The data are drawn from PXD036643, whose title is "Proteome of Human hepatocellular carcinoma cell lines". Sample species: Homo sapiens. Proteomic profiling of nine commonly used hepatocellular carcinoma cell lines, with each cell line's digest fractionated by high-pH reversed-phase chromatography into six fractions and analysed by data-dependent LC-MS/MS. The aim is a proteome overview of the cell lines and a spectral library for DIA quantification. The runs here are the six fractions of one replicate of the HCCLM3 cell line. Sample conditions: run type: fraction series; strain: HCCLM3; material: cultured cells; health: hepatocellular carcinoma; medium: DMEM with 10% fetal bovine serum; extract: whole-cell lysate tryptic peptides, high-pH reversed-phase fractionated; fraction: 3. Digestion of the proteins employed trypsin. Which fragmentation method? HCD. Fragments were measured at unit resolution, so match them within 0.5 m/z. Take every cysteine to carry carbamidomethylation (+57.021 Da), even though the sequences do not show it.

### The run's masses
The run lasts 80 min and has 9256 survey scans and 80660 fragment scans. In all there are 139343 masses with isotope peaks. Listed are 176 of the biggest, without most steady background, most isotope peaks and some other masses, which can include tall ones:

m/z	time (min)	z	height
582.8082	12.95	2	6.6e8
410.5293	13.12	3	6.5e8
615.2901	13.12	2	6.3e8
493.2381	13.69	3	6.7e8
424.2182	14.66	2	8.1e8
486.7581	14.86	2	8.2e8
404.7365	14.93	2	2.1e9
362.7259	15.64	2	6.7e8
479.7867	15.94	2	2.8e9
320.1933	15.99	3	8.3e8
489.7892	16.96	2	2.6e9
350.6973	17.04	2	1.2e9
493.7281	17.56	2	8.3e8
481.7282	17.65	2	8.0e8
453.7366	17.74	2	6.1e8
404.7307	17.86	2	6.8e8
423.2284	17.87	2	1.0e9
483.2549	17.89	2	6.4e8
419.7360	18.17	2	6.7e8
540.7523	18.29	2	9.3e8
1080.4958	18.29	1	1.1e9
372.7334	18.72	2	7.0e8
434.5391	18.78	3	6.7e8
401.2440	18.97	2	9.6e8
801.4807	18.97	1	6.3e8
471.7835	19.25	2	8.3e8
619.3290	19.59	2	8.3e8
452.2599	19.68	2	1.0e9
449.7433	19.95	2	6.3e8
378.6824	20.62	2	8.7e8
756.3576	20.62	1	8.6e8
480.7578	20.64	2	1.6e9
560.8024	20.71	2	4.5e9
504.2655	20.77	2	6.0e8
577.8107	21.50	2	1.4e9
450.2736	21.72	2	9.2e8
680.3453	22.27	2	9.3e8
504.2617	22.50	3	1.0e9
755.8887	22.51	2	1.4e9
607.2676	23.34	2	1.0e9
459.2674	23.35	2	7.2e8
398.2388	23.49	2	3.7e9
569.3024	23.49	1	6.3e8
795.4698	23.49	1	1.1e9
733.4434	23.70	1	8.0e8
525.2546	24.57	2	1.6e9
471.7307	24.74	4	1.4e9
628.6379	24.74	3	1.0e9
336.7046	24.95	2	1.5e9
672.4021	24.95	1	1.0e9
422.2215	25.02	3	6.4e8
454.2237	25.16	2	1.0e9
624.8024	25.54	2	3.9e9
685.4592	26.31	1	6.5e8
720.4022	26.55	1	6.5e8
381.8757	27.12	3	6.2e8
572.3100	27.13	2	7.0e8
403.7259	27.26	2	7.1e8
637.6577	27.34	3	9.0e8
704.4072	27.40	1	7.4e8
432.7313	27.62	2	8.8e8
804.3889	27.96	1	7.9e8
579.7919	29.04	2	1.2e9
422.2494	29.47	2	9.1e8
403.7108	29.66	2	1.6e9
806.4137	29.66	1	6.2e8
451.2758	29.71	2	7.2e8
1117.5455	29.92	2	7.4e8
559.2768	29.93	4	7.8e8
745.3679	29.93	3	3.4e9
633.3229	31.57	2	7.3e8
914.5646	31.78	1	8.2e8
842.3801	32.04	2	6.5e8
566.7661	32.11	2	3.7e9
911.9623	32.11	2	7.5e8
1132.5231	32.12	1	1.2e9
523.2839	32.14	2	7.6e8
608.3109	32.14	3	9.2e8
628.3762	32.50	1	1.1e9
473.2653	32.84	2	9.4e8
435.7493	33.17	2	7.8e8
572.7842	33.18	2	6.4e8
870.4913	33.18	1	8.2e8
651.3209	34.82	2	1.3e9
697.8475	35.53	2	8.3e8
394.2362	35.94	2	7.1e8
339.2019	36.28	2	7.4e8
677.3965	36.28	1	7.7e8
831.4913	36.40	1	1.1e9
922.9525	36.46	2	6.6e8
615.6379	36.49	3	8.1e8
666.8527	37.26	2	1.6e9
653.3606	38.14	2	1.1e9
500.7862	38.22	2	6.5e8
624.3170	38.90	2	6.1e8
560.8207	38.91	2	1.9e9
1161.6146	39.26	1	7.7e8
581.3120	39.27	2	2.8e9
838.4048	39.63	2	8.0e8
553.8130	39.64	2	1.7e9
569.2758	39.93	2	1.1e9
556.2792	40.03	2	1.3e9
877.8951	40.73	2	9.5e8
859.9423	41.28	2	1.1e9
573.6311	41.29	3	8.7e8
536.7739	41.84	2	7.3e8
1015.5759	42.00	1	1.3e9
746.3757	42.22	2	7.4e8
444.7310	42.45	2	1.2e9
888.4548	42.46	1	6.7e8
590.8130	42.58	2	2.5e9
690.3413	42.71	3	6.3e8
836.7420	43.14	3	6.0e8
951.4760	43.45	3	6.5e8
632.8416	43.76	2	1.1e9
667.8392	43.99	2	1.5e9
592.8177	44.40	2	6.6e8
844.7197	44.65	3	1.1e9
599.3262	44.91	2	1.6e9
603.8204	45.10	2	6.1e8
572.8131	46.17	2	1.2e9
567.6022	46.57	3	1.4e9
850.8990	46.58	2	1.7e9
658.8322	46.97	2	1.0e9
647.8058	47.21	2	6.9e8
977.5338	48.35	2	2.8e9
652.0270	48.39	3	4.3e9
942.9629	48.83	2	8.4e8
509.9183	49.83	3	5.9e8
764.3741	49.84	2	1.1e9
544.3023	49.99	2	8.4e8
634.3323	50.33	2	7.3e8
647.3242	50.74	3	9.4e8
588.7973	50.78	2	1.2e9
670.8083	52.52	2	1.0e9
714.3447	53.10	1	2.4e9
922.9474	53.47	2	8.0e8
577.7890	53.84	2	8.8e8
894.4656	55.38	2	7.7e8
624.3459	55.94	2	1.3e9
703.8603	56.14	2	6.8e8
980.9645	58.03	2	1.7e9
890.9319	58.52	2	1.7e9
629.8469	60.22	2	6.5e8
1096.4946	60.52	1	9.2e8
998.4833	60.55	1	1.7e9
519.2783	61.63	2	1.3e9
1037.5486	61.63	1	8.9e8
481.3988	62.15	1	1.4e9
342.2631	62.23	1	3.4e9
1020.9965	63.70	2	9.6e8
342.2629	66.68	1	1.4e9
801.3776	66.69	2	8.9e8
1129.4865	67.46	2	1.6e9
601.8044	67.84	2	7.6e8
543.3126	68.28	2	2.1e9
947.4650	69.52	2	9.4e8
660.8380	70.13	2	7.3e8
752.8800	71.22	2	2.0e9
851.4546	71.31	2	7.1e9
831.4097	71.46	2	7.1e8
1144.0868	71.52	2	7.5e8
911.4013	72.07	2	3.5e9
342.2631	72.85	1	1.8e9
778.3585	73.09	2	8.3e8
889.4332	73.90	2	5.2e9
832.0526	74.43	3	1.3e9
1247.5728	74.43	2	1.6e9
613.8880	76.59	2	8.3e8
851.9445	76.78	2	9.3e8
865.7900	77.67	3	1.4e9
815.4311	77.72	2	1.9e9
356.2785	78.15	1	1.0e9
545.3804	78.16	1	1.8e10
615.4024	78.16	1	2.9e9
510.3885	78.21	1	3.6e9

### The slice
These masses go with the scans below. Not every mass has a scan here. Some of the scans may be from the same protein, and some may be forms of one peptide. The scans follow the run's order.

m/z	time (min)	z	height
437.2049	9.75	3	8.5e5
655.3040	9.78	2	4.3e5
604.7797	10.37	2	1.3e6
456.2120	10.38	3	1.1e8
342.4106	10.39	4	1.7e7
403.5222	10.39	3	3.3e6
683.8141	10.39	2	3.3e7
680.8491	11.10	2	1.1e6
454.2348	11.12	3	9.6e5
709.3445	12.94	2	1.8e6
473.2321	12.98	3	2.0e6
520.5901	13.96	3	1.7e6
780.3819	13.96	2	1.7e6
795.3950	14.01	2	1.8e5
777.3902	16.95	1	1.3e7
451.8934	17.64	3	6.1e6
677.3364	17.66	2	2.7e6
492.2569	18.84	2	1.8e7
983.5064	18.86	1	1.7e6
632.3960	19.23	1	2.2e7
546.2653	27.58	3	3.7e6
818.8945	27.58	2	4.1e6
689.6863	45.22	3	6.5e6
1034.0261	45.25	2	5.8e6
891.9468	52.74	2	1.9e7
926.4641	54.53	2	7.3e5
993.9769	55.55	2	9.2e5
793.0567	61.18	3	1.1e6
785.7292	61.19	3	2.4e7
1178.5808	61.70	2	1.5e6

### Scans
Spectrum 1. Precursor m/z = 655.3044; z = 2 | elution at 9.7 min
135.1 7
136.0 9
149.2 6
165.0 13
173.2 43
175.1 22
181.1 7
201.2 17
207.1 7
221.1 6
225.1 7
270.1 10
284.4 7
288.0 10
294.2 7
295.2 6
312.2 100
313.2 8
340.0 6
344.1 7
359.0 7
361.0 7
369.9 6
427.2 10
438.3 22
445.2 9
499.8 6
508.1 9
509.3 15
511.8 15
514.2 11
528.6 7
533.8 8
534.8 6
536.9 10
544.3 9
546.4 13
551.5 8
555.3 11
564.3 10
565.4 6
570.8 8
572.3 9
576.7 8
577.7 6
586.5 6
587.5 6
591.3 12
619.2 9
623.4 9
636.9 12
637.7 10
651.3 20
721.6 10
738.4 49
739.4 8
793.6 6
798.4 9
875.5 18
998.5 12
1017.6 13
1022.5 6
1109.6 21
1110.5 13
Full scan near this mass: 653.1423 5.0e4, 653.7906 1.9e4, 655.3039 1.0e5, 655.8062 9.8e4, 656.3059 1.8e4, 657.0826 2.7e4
Best candidate: TVSFHSHSDHR
Certainty: 99%
Source protein: Cold shock domain-containing protein E1 (CSDE1, O75534)
Assignments: 175.1 y1 +R; 312.2 y2 +H; 427.2 y3 +D; 514.2 y4 +S; 651.3 y5 +H; 738.4 y6 +S; 369.9 y6^2; 875.5 y7 +H; 438.3 y7^2; 1022.5 y8 +F; 511.8 y8^2; 1109.6 y9 +S; 201.2 b2 +TV; 288.0 b3 +S; 572.3 b5 +FH; 998.5 b9; 499.8 b9^2; 294.2 y2-18; 546.4 y9-18^2; 270.1 b3-18; 173.2 a2; 544.3 a5; 555.3 y9^2 or b5-17; 739.4 y6 iso1; 1110.5 y9 iso1

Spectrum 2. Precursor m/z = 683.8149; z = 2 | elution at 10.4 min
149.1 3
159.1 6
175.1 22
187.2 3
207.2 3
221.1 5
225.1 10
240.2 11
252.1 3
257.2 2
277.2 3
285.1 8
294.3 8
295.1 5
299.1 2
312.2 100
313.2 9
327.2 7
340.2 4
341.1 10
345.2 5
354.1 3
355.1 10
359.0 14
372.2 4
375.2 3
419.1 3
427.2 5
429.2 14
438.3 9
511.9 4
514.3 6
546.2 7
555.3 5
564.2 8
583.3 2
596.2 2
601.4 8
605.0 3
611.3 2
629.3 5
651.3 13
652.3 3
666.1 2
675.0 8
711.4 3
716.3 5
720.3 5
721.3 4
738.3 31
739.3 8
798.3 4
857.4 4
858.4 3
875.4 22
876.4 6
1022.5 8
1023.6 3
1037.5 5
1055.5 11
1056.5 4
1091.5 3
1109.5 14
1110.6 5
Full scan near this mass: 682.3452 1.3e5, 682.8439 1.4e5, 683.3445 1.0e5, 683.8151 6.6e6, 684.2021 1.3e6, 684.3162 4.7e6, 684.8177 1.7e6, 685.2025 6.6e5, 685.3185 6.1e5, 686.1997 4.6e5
Against scan 1, this peptide measures about 57.02 Da heavier. Recurring here: that scan's y3, y4, y5, y6, y7, y7^2, y8 and y9. Moved by the same mass: that scan's b3 to 345.2 (b4 here), b5 to 629.3 (b6 here), b9 to 1055.5 (b10 here).
Best candidate: GTVSFHSHSDHR
Certainty: 99%
Source protein: Cold shock domain-containing protein E1 (CSDE1, O75534)
Assignments: 175.1 y1 +R; 312.2 y2 +H; 427.2 y3 +D; 514.3 y4 +S; 651.3 y5 +H; 738.3 y6 +S; 875.4 y7 +H; 438.3 y7^2; 1022.5 y8 +F; 1109.5 y9 +S; 555.3 y9^2; 159.1 b2 +GT; 345.2 b4 +VS; 629.3 b6 +FH; 716.3 b7 +S; 359.0 b7^2; 1055.5 b10 +HSD; 294.3 y2-18; 720.3 y6-18; 857.4 y7-18; 429.2 y7-18^2; 1091.5 y9-18; 240.2 b3-18; 327.2 b4-18; 611.3 b6-18; 1037.5 b10-18; 601.4 a6; 652.3 y5 iso1; 739.3 y6 iso1; 876.4 y7 iso1; 1023.6 y8 iso1; 1056.5 b10 iso1; 1110.6 y9 iso1

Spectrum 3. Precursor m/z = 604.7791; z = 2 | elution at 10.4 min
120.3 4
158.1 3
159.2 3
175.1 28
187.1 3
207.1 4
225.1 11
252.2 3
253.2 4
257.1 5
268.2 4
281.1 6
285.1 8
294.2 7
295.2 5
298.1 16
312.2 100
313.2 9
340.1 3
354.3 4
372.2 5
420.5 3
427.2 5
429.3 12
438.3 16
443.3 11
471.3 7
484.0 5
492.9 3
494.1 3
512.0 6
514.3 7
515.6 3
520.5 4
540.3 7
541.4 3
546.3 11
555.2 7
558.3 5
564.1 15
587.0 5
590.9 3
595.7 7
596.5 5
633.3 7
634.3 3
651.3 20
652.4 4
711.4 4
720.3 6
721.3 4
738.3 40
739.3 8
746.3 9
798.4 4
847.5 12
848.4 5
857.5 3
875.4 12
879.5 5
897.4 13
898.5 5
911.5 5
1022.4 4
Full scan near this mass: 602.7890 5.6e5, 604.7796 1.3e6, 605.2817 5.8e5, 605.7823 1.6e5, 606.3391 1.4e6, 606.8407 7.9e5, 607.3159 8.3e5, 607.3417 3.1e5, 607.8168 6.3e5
Compared with scan 1, the neutral mass is about 101.05 Da lighter. Recurring here: that scan's y2, y3, y4, y5, y6, y7, y7^2 and y8. Moved by the same mass: that scan's b3 to 187.1 (b2 here), b5 to 471.3 (b4 here), b9 to 897.4 (b8 here).
Best candidate: VSFHSHSDHR
Certainty: 99%
Source protein: Cold shock domain-containing protein E1 (CSDE1, O75534)
Assignments: 175.1 y1 +R; 312.2 y2 +H; 427.2 y3 +D; 514.3 y4 +S; 651.3 y5 +H; 738.3 y6 +S; 875.4 y7 +H; 438.3 y7^2; 1022.4 y8 +F; 555.2 y9^2 +S; 187.1 b2 +VS; 471.3 b4 +FH; 558.3 b5 +S; 897.4 b8 +HSD; 158.1 y1-17; 294.2 y2-18; 633.3 y5-18; 720.3 y6-18; 857.5 y7-18; 429.3 y7-18^2; 546.3 y9-18^2; 540.3 b5-18; 879.5 b8-18; 159.2 a2; 443.3 a4; 595.7 parent-18^2; 541.4 b5-18 iso1; 652.4 y5 iso1; 739.3 y6 iso1; 898.5 b8 iso1

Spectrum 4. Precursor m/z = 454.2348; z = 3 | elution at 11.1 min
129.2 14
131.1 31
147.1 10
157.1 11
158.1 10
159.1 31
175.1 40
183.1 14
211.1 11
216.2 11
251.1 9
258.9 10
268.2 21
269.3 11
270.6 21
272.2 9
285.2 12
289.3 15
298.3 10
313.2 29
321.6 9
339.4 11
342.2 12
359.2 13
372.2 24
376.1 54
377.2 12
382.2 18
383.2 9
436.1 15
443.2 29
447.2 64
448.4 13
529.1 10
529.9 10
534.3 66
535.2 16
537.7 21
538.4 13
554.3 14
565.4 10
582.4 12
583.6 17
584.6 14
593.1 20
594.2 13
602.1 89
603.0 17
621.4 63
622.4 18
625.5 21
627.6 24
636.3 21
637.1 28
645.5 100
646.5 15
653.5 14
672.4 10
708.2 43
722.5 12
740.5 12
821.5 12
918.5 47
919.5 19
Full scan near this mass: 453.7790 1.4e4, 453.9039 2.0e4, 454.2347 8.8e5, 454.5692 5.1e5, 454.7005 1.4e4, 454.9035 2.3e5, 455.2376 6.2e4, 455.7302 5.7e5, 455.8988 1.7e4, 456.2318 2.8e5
Best candidate: ASQRPLSSSASNR
Certainty: 99%
Source protein: E3 ubiquitin-protein ligase HECTD1 (HECTD1, Q9ULT8)
Assignments: 175.1 y1 +R; 289.3 y2 +N; 376.1 y3 +S; 447.2 y4 +A; 534.3 y5 +S; 621.4 y6 +S; 708.2 y7 +S; 821.5 y8 +L; 918.5 y9 +P; 602.1 y11^2 +QR; 645.5 y12^2 +S; 159.1 b2 +AS; 443.2 b4 +QR; 270.6 b5^2 +P; 653.5 b6 +L; 740.5 b7 +S; 157.1 y1-18; 272.2 y2-17; 131.1 a2; 359.2 y3-17 or y10^3; 377.2 y3 iso1; 448.4 y4 iso1; 535.2 y5 iso1; 622.4 y6 iso1; 919.5 y9 iso1

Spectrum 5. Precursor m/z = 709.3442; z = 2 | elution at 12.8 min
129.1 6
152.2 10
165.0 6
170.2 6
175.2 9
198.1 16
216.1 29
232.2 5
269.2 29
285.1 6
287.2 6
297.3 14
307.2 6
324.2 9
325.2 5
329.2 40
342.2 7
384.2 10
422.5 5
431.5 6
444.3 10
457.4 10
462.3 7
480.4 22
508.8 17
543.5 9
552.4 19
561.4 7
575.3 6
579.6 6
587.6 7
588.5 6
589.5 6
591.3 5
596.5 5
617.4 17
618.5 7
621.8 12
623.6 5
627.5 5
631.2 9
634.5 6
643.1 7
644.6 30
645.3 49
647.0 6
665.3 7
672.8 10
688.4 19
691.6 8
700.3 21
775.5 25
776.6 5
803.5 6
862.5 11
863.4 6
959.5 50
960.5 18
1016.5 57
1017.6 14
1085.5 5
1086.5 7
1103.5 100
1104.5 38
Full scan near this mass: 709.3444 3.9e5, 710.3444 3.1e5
Best candidate: GGTVSGPSSACKPGR
Certainty: 99%
Source protein: E3 ubiquitin-protein ligase HECTD1 (HECTD1, Q9ULT8)
Assignments: 175.2 y1 +R; 232.2 y2 +G; 329.2 y3 +P; 457.4 y4 +K; 617.4 y5 +C; 688.4 y6 +A; 775.5 y7 +S; 862.5 y8 +S; 959.5 y9 +P; 480.4 y9^2; 1016.5 y10 +G; 508.8 y10^2; 1103.5 y11 +S; 552.4 y11^2; 216.1 b3 +GGT; 1085.5 y11-18; 1086.5 y11-17; 543.5 y11-18^2; 198.1 b3-18; 297.3 b4-18; 384.2 b5-18; 287.2 a4; 700.3 parent-18^2; 618.5 y5 iso1; 776.6 y7 iso1; 863.4 y8 iso1; 960.5 y9 iso1; 1017.6 y10 iso1; 1104.5 y11 iso1

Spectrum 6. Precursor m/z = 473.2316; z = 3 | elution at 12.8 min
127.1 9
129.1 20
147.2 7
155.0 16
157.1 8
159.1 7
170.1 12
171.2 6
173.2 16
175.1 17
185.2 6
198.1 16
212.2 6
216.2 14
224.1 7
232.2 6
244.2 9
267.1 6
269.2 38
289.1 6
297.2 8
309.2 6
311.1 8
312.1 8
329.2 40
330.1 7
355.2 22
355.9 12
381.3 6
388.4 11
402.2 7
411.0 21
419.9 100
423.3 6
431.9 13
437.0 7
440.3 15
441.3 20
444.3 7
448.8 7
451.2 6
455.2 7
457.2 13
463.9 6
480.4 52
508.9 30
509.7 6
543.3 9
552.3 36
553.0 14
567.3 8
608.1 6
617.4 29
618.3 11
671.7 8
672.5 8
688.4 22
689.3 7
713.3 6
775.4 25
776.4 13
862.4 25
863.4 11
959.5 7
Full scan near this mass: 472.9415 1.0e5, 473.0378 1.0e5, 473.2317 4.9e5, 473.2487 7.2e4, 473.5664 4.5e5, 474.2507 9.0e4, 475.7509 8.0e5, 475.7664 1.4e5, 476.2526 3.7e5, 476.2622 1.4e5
Same neutral mass as scan 5, at another charge and at about the same time. The peaks in common include scan 5's y5, y6, y7, y8, y9, y9^2, y10^2 and y11^2.
Best candidate: GGTVSGPSSACKPGR
Certainty: 99%
Source protein: E3 ubiquitin-protein ligase HECTD1 (HECTD1, Q9ULT8)
Assignments: 175.1 y1 +R; 232.2 y2 +G; 329.2 y3 +P; 457.2 y4 +K; 617.4 y5 +C; 309.2 y5^2; 688.4 y6 +A; 775.4 y7 +S; 388.4 y7^2; 862.4 y8 +S; 431.9 y8^2; 959.5 y9 +P; 480.4 y9^2; 508.9 y10^2 +G; 552.3 y11^2 +S; 216.2 b3 +GGT; 402.2 b5 +VS; 157.1 y1-18; 440.3 y4-17; 543.3 y11-18^2; 198.1 b3-18; 297.2 b4-18; 441.3 b6-18; 618.3 y5 iso1; 689.3 y6 iso1; 776.4 y7 iso1; 863.4 y8 iso1

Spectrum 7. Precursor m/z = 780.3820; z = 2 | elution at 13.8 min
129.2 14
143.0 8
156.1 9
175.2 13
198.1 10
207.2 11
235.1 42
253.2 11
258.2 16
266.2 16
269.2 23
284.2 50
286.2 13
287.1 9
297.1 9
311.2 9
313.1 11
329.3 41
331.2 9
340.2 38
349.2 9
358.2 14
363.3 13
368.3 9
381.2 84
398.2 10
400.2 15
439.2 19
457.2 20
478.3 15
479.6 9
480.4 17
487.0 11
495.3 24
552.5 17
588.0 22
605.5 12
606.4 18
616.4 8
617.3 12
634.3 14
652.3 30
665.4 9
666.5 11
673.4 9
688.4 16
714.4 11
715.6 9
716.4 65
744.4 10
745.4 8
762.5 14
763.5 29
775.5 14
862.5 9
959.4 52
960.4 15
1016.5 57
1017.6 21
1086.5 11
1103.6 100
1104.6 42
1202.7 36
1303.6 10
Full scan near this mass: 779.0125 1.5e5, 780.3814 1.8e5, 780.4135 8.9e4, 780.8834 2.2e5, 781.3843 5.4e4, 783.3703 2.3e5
Compared with scan 5, the neutral mass is about 142.08 Da heavier. The peaks in common include scan 5's y6, y7, y8, y9, y9^2, y10, y11 and y11^2. Moved by the same mass: scan 5's b3 to 358.2 (b5 here).
Best candidate: AAGGTVSGPSSACKPGR
Certainty: 99%
Source protein: E3 ubiquitin-protein ligase HECTD1 (HECTD1, Q9ULT8)
Assignments: 175.2 y1 +R; 329.3 y3 +PG; 617.3 y5 +CK; 688.4 y6 +A; 775.5 y7 +S; 862.5 y8 +S; 959.4 y9 +P; 480.4 y9^2; 1016.5 y10 +G; 1103.6 y11 +S; 552.5 y11^2; 1202.7 y12 +V; 1303.6 y13 +T; 652.3 y13^2; 143.0 b2 +AA; 358.2 b5 +GGT; 311.2 y3-18; 340.2 b5-18; 439.2 b6-18 or y4-18; 457.2 b6 or y4; 960.4 y9 iso1; 1017.6 y10 iso1; 1104.6 y11 iso1

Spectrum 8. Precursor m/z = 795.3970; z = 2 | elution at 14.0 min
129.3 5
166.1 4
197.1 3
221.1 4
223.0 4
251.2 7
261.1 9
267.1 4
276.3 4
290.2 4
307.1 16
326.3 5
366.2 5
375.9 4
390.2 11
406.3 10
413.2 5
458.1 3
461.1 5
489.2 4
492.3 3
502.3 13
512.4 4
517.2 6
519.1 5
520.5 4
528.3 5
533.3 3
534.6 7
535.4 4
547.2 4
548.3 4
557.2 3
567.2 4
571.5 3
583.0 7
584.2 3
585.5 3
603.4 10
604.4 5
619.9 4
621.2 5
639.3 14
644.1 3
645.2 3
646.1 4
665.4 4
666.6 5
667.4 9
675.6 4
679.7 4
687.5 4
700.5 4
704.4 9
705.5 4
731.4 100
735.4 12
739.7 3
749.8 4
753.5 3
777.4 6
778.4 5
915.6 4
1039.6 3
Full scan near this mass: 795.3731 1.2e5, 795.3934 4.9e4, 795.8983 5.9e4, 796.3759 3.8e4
Best candidate: IHDGQHGGIYVHEK
Certainty: 55%
Source protein: F-box only protein 11 (FBXO11, Q86XK2), if the peptide is right
Assignments: 276.3 y2 +EK; 413.2 y3 +H; 512.4 y4 +V; 1039.6 y9; 251.2 b2 +IH; 366.2 b3 +D; 915.6 b9; 533.3 b5-18

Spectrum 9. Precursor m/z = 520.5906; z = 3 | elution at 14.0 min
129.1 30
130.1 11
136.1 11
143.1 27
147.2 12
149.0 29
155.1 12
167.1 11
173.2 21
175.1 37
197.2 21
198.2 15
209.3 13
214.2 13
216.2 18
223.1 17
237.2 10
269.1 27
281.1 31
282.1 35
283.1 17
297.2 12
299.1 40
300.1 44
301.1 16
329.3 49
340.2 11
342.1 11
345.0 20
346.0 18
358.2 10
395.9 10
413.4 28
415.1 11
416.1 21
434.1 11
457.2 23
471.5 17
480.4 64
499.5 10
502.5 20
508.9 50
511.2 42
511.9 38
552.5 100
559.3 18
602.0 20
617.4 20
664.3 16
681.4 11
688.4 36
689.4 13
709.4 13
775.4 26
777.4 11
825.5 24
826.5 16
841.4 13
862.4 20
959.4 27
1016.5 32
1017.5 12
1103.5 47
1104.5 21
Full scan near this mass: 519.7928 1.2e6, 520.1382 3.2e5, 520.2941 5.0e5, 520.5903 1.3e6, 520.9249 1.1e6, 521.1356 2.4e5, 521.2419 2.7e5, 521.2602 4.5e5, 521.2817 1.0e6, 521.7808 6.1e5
The same neutral mass as scan 7, at another charge and at about the same time. Shared peaks include that scan's y5, y6, y7, y8, y9, y9^2, y10 and y11.
Best candidate: AAGGTVSGPSSACKPGR
Certainty: 99%
Source protein: E3 ubiquitin-protein ligase HECTD1 (HECTD1, Q9ULT8)
Assignments: 175.1 y1 +R; 329.3 y3 +PG; 617.4 y5 +CK; 688.4 y6 +A; 775.4 y7 +S; 862.4 y8 +S; 959.4 y9 +P; 480.4 y9^2; 1016.5 y10 +G; 508.9 y10^2; 1103.5 y11 +S; 602.0 y12^2 +V; 709.4 y15^2 +GGT; 143.1 b2 +AA; 129.1 b4^2 +GG; 358.2 b5 +T; 457.2 b6 or y4; 552.5 y11^2 or b13^2; 689.4 y6 iso1; 1017.5 y10 iso1; 1104.5 y11 iso1

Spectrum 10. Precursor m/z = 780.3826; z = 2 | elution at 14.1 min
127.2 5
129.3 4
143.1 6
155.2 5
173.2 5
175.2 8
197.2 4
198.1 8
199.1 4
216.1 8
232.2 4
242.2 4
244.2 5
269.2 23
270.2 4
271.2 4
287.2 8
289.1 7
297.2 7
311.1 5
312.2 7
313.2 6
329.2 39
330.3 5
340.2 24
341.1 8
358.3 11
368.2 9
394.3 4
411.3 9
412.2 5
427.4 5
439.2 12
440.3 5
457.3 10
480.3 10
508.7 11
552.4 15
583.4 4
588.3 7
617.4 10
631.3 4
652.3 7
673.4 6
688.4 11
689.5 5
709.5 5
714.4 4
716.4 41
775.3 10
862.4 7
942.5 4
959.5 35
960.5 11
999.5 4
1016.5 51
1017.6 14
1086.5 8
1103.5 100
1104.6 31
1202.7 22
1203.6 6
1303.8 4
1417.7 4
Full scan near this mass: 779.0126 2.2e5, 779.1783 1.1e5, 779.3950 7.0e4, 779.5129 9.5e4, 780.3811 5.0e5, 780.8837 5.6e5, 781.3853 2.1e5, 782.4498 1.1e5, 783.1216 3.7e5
Same neutral mass as scan 9, at another charge and at about the same time. Shared peaks include that scan's y7, y8, y9, y9^2, y10, y10^2, y11 and y15^2.
Best candidate: AAGGTVSGPSSACKPGR
Certainty: 99%
Source protein: E3 ubiquitin-protein ligase HECTD1 (HECTD1, Q9ULT8)
Assignments: 175.2 y1 +R; 232.2 y2 +G; 329.2 y3 +P; 617.4 y5 +CK; 688.4 y6 +A; 775.3 y7 +S; 862.4 y8 +S; 959.5 y9 +P; 480.3 y9^2; 1016.5 y10 +G; 508.7 y10^2; 1103.5 y11 +S; 552.4 y11^2; 1202.7 y12 +V; 1303.8 y13 +T; 652.3 y13^2; 1417.7 y15 +GG; 709.5 y15^2; 143.1 b2 +AA; 358.3 b5 +GGT; 312.2 y3-17; 942.5 y9-17; 999.5 y10-17; 340.2 b5-18; 439.2 b6-18; 583.4 b8-18; 457.3 b6 or y4; 689.5 y6 iso1; 960.5 y9 iso1; 1017.6 y10 iso1; 1104.6 y11 iso1

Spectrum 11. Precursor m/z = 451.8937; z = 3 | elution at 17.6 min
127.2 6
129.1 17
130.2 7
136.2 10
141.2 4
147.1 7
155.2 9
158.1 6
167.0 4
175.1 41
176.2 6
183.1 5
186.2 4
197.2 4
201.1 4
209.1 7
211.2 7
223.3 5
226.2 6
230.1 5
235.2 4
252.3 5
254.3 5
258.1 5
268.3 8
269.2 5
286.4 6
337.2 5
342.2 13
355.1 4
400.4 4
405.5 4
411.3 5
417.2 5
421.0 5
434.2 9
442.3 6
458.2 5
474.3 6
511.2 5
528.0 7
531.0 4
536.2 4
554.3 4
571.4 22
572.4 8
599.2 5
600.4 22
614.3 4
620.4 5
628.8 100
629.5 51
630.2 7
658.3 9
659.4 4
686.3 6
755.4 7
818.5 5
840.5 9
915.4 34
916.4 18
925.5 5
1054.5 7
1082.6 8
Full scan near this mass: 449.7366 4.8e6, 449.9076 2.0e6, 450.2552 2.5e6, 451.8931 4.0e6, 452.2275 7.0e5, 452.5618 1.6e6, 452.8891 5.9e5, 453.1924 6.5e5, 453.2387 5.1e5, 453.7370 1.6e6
Best candidate: PGGARPCSPGLER
Certainty: 99%
Source protein: Inositol-trisphosphate 3-kinase A (ITPKA, P23677)
Assignments: 175.1 y1 +R; 417.2 y3 +LE; 474.3 y4 +G; 571.4 y5 +P; 658.3 y6 +S; 818.5 y7 +C; 915.4 y8 +P; 458.2 y8^2; 600.4 y11^2 +GAR; 628.8 y12^2 +G; 155.2 b2 +PG; 158.1 y1-17; 554.3 y5-17; 1054.5 y9-17; 127.2 a2; 411.3 a5; 572.4 y5 iso1; 659.4 y6 iso1; 916.4 y8 iso1

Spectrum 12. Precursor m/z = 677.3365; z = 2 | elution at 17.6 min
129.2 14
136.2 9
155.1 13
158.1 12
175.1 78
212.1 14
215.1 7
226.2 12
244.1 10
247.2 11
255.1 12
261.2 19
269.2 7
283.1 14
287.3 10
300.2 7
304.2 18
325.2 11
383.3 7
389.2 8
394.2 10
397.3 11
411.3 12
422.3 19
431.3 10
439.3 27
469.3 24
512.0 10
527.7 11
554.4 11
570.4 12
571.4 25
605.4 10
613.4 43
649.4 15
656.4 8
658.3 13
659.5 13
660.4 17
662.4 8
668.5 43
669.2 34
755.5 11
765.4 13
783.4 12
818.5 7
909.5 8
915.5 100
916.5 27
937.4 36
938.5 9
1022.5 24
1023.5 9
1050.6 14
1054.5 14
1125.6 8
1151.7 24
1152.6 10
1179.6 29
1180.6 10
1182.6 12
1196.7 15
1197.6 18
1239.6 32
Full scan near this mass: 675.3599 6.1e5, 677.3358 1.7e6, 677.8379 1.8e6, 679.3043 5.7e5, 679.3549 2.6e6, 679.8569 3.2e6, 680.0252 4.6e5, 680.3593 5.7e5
Same neutral mass as scan 11, in a different charge state and at about the same time. Recurring here: that scan's b2, y1, y5, y6, y7 and y8.
Best candidate: PGGARPCSPGLER
Certainty: 99%
Source protein: Inositol-trisphosphate 3-kinase A (ITPKA, P23677)
Assignments: 175.1 y1 +R; 304.2 y2 +E; 571.4 y5 +PGL; 658.3 y6 +S; 818.5 y7 +C; 915.5 y8 +P; 155.1 b2 +PG; 212.1 b3 +G; 283.1 b4 +A; 439.3 b5 +R; 783.4 b8 +PCS; 937.4 b10 +PG; 1050.6 b11 +L; 1179.6 b12 +E; 158.1 y1-17; 1054.5 y9-17; 1125.6 y10-17; 1182.6 y11-17; 1239.6 y12-17; 422.3 b5-17; 765.4 b8-18; 383.3 b8-18^2; 255.1 a4; 411.3 a5; 909.5 a10; 1022.5 a11; 668.5 parent-18^2; 669.2 parent-17^2; 916.5 y8 iso1; 938.5 b10 iso1; 1180.6 b12 iso1

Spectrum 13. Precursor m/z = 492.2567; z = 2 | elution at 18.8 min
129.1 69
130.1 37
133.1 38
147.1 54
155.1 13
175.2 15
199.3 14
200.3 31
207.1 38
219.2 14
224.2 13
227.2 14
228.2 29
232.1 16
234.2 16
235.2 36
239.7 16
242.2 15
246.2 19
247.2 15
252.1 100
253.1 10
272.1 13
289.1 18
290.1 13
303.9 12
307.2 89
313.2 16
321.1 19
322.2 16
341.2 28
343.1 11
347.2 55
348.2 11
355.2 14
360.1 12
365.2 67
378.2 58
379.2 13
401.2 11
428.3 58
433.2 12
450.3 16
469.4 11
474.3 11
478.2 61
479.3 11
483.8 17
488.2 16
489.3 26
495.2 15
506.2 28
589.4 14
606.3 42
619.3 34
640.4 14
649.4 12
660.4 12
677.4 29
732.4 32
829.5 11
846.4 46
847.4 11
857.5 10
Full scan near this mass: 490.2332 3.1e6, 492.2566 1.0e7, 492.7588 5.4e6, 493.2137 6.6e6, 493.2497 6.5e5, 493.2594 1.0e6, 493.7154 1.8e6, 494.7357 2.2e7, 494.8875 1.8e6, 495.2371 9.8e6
Best candidate: HNLLQACK
Certainty: 99%
Source protein: Structural maintenance of chromosomes protein 1A (SMC1A, Q14683)
Assignments: 147.1 y1 +K; 307.2 y2 +C; 378.2 y3 +A; 506.2 y4 +Q; 619.3 y5 +L; 732.4 y6 +L; 846.4 y7 +N; 252.1 b2 +HN; 365.2 b3 +L; 478.2 b4 +L; 606.3 b5 +Q; 677.4 b6 +A; 129.1 y1-18; 289.1 y2-18; 360.1 y3-18; 489.3 y4-17; 829.5 y7-17; 235.2 b2-17; 347.2 b3-18; 224.2 a2; 450.3 a4; 379.2 y3 iso1; 479.3 b4 iso1; 847.4 y7 iso1

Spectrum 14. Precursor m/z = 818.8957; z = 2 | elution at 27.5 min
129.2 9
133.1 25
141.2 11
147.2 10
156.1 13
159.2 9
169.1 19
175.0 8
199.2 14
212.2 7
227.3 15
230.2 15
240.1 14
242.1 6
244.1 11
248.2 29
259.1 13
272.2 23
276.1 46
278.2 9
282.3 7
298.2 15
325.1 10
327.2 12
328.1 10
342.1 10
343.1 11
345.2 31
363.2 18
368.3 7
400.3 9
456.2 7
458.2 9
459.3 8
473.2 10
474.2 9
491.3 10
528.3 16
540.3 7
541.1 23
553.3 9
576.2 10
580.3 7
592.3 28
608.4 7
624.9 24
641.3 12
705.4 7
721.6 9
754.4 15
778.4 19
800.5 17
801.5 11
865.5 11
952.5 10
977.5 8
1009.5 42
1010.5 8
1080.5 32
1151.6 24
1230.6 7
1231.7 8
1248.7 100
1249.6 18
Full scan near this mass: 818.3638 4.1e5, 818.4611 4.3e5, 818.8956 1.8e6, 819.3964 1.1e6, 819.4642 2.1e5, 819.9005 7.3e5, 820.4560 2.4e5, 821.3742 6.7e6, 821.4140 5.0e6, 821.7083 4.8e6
Best candidate: DCLPAAGSSHLQQPR
Certainty: 99%
Source protein: Inositol-trisphosphate 3-kinase A (ITPKA, P23677)
Assignments: 175.0 y1 +R; 272.2 y2 +P; 400.3 y3 +Q; 528.3 y4 +Q; 641.3 y5 +L; 778.4 y6 +H; 865.5 y7 +S; 952.5 y8 +S; 1009.5 y9 +G; 1080.5 y10 +A; 541.1 y10^2; 1151.6 y11 +A; 576.2 y11^2; 1248.7 y12 +P; 624.9 y12^2; 276.1 b2 +DC; 1230.6 y12-18; 1231.7 y12-17; 754.4 b8-18; 248.2 a2; 458.2 a4; 1010.5 y9 iso1; 1249.6 y12 iso1

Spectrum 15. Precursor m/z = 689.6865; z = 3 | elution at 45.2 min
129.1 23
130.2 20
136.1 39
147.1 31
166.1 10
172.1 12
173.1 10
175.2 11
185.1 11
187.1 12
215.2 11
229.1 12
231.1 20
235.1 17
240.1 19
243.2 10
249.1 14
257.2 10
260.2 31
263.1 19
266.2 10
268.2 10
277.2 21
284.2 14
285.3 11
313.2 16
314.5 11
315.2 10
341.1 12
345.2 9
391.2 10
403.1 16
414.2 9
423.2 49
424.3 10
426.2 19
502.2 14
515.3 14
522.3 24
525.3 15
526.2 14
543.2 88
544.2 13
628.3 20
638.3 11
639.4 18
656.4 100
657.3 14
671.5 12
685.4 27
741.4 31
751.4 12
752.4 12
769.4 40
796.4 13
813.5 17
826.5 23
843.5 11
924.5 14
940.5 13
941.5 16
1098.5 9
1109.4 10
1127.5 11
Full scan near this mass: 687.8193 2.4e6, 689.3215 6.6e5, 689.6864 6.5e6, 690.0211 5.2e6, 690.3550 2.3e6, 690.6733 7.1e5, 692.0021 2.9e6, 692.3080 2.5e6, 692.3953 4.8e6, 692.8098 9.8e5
Best candidate: QREEIIGNGEQQYVYLK
Certainty: 99%
Source protein: Endoribonuclease LACTB2 (LACTB2, Q53H82)
Assignments: 147.1 y1 +K; 260.2 y2 +L; 423.2 y3 +Y; 522.3 y4 +V; 685.4 y5 +Y; 813.5 y6 +Q; 941.5 y7 +Q; 1127.5 y9 +GE; 414.2 b3 +QRE; 543.2 b4 +E; 656.4 b5 +I; 769.4 b6 +I; 826.5 b7 +G; 940.5 b8 +N; 129.1 y1-18; 243.2 y2-17; 796.4 y6-17; 924.5 y7-17; 525.3 b4-18; 638.3 b5-18; 751.4 b6-18; 257.2 a2; 515.3 a4; 741.4 a6; 628.3 a5 or b11^2; 136.1 Y immonium; 424.3 y3 iso1; 544.2 b4 iso1; 657.3 b5 iso1

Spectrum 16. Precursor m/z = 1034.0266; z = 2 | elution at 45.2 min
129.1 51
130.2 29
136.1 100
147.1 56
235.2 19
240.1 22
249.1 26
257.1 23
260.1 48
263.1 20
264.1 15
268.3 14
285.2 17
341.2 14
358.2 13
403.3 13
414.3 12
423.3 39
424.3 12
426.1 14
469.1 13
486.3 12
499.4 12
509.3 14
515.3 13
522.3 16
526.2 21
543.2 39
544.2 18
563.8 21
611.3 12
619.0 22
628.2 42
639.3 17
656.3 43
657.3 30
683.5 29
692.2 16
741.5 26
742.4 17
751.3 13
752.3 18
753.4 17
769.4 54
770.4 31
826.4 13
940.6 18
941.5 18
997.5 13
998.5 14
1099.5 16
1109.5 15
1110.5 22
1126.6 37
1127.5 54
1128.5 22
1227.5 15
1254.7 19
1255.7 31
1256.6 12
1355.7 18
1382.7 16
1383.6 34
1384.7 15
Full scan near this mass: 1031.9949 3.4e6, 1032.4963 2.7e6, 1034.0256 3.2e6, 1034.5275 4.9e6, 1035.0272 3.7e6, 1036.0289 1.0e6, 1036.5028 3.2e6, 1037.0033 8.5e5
The same neutral mass as scan 15, in a different charge state and at about the same time. Shared peaks include that scan's b7, b8, y1, y2, y3, y4, y7 and y9.
Best candidate: QREEIIGNGEQQYVYLK
Certainty: 99%
Source protein: Endoribonuclease LACTB2 (LACTB2, Q53H82)
Assignments: 147.1 y1 +K; 260.1 y2 +L; 423.3 y3 +Y; 522.3 y4 +V; 941.5 y7 +QQY; 1127.5 y9 +GE; 285.2 b2 +QR; 414.3 b3 +E; 543.2 b4 +E; 656.3 b5 +I; 769.4 b6 +I; 826.4 b7 +G; 940.6 b8 +N; 997.5 b9 +G; 499.4 b9^2; 1126.6 b10 +E; 1254.7 b11 +Q; 1382.7 b12 +Q; 129.1 y1-18; 1110.5 y9-17; 526.2 b4-17; 639.3 b5-17; 751.3 b6-18; 752.3 b6-17; 257.1 a2; 515.3 a4; 741.5 a6; 1109.5 b10-17 or y9-18; 136.1 Y immonium; 424.3 y3 iso1; 544.2 b4 iso1; 770.4 b6 iso1; 1128.5 y9 iso1

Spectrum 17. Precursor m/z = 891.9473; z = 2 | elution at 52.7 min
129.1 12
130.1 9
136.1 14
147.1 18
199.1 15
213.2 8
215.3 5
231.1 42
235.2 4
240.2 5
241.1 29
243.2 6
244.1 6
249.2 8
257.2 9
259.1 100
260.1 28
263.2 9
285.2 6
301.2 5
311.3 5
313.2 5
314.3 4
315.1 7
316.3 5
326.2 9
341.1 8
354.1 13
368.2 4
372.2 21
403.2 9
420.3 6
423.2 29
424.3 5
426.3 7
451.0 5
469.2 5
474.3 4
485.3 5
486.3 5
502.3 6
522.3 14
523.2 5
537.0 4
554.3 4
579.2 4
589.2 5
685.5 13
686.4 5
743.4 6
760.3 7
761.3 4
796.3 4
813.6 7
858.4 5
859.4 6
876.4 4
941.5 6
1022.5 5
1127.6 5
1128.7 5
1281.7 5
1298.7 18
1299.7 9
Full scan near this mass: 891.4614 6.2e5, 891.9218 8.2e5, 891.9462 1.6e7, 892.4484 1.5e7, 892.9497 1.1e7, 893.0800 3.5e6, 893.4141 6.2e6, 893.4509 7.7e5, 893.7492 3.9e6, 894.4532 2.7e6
Compared with scan 15, this peptide measures about 284.16 Da lighter. Shared peaks include that scan's y1, y3, y4, y5, y6, y7 and y9. Moved by the same mass: that scan's b4 to 259.1 (b2 here), b5 to 372.2 (b3 here), b6 to 485.3 (b4 here).
Best candidate: EEIIGNGEQQYVYLK
Certainty: 99%
Source protein: Endoribonuclease LACTB2 (LACTB2, Q53H82)
Assignments: 147.1 y1 +K; 423.2 y3 +YL; 522.3 y4 +V; 685.5 y5 +Y; 813.6 y6 +Q; 941.5 y7 +Q; 1127.6 y9 +GE; 1298.7 y11 +GN; 259.1 b2 +EE; 372.2 b3 +I; 485.3 b4 +I; 129.1 y1-18; 243.2 y2-17; 1281.7 y11-17; 241.1 b2-18; 354.1 b3-18; 231.1 a2; 136.1 Y immonium; 424.3 y3 iso1; 523.2 y4 iso1; 686.4 y5 iso1; 1299.7 y11 iso1

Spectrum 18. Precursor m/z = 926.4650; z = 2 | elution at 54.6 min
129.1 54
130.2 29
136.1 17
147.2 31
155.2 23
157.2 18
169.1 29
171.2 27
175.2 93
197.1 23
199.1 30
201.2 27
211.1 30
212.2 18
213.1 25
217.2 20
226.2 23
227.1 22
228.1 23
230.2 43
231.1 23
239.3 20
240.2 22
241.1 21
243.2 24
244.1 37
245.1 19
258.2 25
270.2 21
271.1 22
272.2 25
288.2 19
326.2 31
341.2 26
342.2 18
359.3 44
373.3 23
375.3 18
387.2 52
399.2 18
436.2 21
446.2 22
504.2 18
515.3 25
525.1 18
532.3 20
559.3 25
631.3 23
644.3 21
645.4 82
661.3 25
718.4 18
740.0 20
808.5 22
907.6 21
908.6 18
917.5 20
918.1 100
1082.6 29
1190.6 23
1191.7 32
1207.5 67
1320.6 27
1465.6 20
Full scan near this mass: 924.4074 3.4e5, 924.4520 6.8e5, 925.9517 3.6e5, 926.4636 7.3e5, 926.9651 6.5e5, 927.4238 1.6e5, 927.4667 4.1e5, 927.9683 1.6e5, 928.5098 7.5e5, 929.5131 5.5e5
Best candidate: RVFEEFVQGDEEVLR
Certainty: 99%
Source protein: Inositol-trisphosphate 3-kinase A (ITPKA, P23677)
Assignments: 175.2 y1 +R; 288.2 y2 +L; 387.2 y3 +V; 645.4 y5 +EE; 1191.7 y10; 1320.6 y11 +E; 532.3 b4; 661.3 b5 +E; 808.5 b6 +F; 907.6 b7 +V; 1207.5 b10 +QGD; 1465.6 b12 +EE; 157.2 y1-18; 270.2 y2-18; 271.1 y2-17; 239.3 b2-17; 515.3 b4-17; 644.3 b5-17; 1190.6 b10-17; 129.1 a1; 228.1 a2; 375.3 a3; 504.2 a4; 917.5 parent-18^2

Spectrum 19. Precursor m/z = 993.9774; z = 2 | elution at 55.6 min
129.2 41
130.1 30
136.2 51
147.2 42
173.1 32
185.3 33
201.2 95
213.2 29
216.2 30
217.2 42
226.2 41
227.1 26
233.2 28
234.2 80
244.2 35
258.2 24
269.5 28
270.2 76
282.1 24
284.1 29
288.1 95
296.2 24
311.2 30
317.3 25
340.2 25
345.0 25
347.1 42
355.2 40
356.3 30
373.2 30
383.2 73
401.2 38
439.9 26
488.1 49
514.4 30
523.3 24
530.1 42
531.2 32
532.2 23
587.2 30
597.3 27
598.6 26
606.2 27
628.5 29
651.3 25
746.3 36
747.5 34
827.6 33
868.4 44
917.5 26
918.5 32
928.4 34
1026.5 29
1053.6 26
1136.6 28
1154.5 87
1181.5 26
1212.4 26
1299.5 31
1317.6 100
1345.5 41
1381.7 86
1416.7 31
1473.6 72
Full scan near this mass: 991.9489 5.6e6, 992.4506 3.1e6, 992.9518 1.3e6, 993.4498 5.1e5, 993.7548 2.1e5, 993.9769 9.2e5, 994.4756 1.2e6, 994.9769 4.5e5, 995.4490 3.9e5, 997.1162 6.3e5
Best candidate: AESLIGVYPEQGDCVISK and a sodium ion in place of a proton (+21.982 Da), position not fixed by the fragments
Certainty: 90%
Source protein: Structural maintenance of chromosomes protein 1A (SMC1A, Q14683)
Assignments: 147.2 y1 +K; 234.2 y2 +S; 347.1 y3 +I; 606.2 y5 +CV; 928.4 y8 +QGD(na); 1154.5 y10 +PE; 1317.6 y11 +Y; 1416.7 y12 +V; 1473.6 y13 +G; 201.2 b2 +AE; 288.1 b3 +S; 401.2 b4 +L; 514.4 b5 +I; 1381.7 b13; 129.2 y1-18; 270.2 b3-18; 383.2 b4-18; 173.1 a2; 136.2 Y immonium

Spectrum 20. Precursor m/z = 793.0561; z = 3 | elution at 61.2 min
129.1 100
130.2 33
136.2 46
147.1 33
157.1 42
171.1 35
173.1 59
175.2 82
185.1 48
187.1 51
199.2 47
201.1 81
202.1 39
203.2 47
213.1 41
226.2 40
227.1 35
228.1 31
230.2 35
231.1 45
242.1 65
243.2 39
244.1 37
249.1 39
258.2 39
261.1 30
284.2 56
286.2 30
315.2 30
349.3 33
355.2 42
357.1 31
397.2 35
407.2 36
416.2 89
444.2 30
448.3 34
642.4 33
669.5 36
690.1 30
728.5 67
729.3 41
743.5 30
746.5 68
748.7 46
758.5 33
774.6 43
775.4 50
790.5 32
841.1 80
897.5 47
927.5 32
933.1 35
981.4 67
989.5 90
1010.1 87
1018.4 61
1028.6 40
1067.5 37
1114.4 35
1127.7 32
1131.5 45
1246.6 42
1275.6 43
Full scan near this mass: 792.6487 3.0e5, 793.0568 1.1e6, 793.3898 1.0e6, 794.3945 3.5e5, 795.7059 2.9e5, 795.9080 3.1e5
Best candidate: GGEDGPAIAIDLSGINETNDLKR with a sodium ion in place of a proton (+21.982 Da); the site is not settled
Certainty: 90%
Source protein: Plastin-1 (PLS1, Q14651)
Assignments: 175.2 y1 +R; 746.5 y6; 989.5 y8 +NE; 1246.6 y11 +SGI; 841.1 y15^2; 897.5 y16^2 +I; 933.1 y17^2 +A; 1010.1 y19^2 +GP; 1067.5 y20^2 +D; 1018.4 b11; 1131.5 b12 +L; 1275.6 b14 +SG; 157.1 y1-18; 416.2 y3 or b5; 981.4 b20^2 or y18^2

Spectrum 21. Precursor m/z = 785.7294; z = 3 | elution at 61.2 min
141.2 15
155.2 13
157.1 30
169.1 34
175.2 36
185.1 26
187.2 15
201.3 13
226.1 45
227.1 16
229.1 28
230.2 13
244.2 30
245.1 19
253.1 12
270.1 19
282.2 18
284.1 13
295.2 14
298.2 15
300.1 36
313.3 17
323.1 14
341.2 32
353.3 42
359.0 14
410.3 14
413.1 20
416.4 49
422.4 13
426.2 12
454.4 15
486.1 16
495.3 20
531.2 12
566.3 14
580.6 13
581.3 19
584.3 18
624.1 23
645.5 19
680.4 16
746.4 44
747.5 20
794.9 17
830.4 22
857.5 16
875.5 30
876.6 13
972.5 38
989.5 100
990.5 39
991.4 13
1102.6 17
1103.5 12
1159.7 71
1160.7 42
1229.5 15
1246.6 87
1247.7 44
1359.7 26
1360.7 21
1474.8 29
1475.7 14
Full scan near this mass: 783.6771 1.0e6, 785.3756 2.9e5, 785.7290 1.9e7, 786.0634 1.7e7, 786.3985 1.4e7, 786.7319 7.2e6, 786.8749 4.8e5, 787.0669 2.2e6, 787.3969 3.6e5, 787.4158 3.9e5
Compared with scan 20, this peptide measures about 21.98 Da lighter. The peaks in common include that scan's y1, y6, y8 and y11. Moved by the same mass, divided by the ion's charge: scan 20's y15^2 to 830.4.
Best candidate: GGEDGPAIAIDLSGINETNDLKR
Certainty: 99%
Source protein: Plastin-1 (PLS1, Q14651)
Assignments: 175.2 y1 +R; 416.4 y3 +LK; 531.2 y4 +D; 645.5 y5 +N; 746.4 y6 +T; 875.5 y7 +E; 989.5 y8 +N; 1102.6 y9 +I; 1159.7 y10 +G; 580.6 y10^2; 1246.6 y11 +S; 624.1 y11^2; 1359.7 y12 +L; 680.4 y12^2; 1474.8 y13 +D; 794.9 y14^2 +I; 830.4 y15^2 +A; 244.2 b3 +GGE; 359.0 b4 +D; 584.3 b7 +GPA; 157.1 y1-18; 857.5 y7-18; 972.5 y8-17; 226.1 b3-18; 341.2 b4-18; 566.3 b7-18; 495.3 y8^2 or b6-18; 747.5 y6 iso1; 876.6 y7 iso1; 990.5 y8 iso1; 1103.5 y9 iso1; 1160.7 y10 iso1; 1247.7 y11 iso1; 1360.7 y12 iso1; 1475.7 y13 iso1

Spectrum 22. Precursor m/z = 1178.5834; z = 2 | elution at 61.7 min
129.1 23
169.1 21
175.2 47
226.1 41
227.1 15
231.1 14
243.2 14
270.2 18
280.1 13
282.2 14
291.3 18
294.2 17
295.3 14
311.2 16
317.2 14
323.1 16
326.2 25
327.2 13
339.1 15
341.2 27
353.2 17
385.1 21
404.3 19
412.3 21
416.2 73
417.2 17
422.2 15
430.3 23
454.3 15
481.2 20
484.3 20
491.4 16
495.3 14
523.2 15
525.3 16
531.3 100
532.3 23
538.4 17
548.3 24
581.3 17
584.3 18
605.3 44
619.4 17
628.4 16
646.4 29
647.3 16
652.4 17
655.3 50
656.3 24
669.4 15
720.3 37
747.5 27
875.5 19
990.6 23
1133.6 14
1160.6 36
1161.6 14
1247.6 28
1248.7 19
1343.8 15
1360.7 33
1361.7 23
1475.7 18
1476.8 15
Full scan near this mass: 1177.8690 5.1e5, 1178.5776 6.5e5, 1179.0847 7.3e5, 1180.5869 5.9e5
Against scan 21, this peptide measures about 0.99 Da heavier. The peaks in common include that scan's b7, y1 and y4.
Best candidate: GGEDGPAIAIDLSGINETN(deam)DLKR
Certainty: 75%
Source protein: Plastin-1 (PLS1, Q14651), if the peptide is right
Assignments: 175.2 y1 +R; 531.3 y4 +DLK; 646.4 y5 +N(deam); 747.5 y6 +T; 990.6 y8 +NE; 1160.6 y10 +GI; 1247.6 y11 +S; 1360.7 y12 +L; 1475.7 y13 +D; 584.3 b7; 628.4 y5-18; 226.1 b3-18; 341.2 b4-18; 669.4 a8; 416.2 y3 or b5; 532.3 y4 iso1; 647.3 y5 iso1; 1161.6 y10 iso1; 1248.7 y11 iso1; 1361.7 y12 iso1; 1476.8 y13 iso1

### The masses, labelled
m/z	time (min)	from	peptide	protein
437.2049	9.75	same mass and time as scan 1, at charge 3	TVSFHSHSDHR	CSDE1
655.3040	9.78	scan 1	TVSFHSHSDHR	CSDE1
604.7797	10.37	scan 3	VSFHSHSDHR	CSDE1
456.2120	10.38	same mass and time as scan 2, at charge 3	GTVSFHSHSDHR	CSDE1
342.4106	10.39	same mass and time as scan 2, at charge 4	GTVSFHSHSDHR	CSDE1
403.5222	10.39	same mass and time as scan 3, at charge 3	VSFHSHSDHR	CSDE1
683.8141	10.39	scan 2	GTVSFHSHSDHR	CSDE1
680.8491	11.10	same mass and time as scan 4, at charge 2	ASQRPLSSSASNR	HECTD1
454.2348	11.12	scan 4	ASQRPLSSSASNR	HECTD1
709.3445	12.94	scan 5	GGTVSGPSSACKPGR	HECTD1
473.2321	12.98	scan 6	GGTVSGPSSACKPGR	HECTD1
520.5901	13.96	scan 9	AAGGTVSGPSSACKPGR	HECTD1
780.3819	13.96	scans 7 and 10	AAGGTVSGPSSACKPGR	HECTD1
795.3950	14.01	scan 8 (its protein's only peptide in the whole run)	IHDGQHGGIYVHEK (uncertain)	FBXO11, if the peptide is right (rests on one peptide)
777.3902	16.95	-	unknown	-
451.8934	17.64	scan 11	PGGARPCSPGLER	ITPKA
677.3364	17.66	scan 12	PGGARPCSPGLER	ITPKA
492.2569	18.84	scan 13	HNLLQACK	SMC1A
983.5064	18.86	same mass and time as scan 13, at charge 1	HNLLQACK	SMC1A
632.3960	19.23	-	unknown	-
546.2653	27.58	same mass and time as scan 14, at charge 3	DCLPAAGSSHLQQPR	ITPKA
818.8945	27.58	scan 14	DCLPAAGSSHLQQPR	ITPKA
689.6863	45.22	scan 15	QREEIIGNGEQQYVYLK	LACTB2
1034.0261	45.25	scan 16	QREEIIGNGEQQYVYLK	LACTB2
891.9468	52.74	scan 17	EEIIGNGEQQYVYLK	LACTB2
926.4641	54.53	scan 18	RVFEEFVQGDEEVLR	ITPKA
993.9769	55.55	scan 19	AESLIGVYPEQGDCVISK + a sodium ion in place of a proton (+21.982 Da) (site open)	SMC1A
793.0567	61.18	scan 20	GGEDGPAIAIDLSGINETNDLKR with a sodium ion in place of a proton (+21.982 Da); the site is not settled	PLS1
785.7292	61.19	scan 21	GGEDGPAIAIDLSGINETNDLKR	PLS1
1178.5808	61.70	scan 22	GGEDGPAIAIDLSGINETN(deam)DLKR (uncertain)	PLS1, if the peptide is right

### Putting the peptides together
- Scans 1, 2 and 3: 3 peptides of Cold shock domain-containing protein E1 (CSDE1, O75534). These scans cover residues 416-427 of its 798 residues.
- Scans 4, 5, 6, 7, 9 and 10: 3 peptides of E3 ubiquitin-protein ligase HECTD1 (HECTD1, Q9ULT8). These scans cover residues 242-258 and 1503-1515 of its 2610 residues.
- Scans 11, 12, 14 and 18: 3 peptides of Inositol-trisphosphate 3-kinase A (ITPKA, P23677). These scans cover residues 13-25, 104-118 and 357-371 of its 461 residues.
- Scans 13 and 19: 2 peptides of Structural maintenance of chromosomes protein 1A (SMC1A, Q14683). These scans cover residues 927-934 and 1197-1214 of its 1233 residues.
- Scans 15, 16 and 17: 2 peptides of Endoribonuclease LACTB2 (LACTB2, Q53H82). These scans cover residues 109-125 of its 288 residues.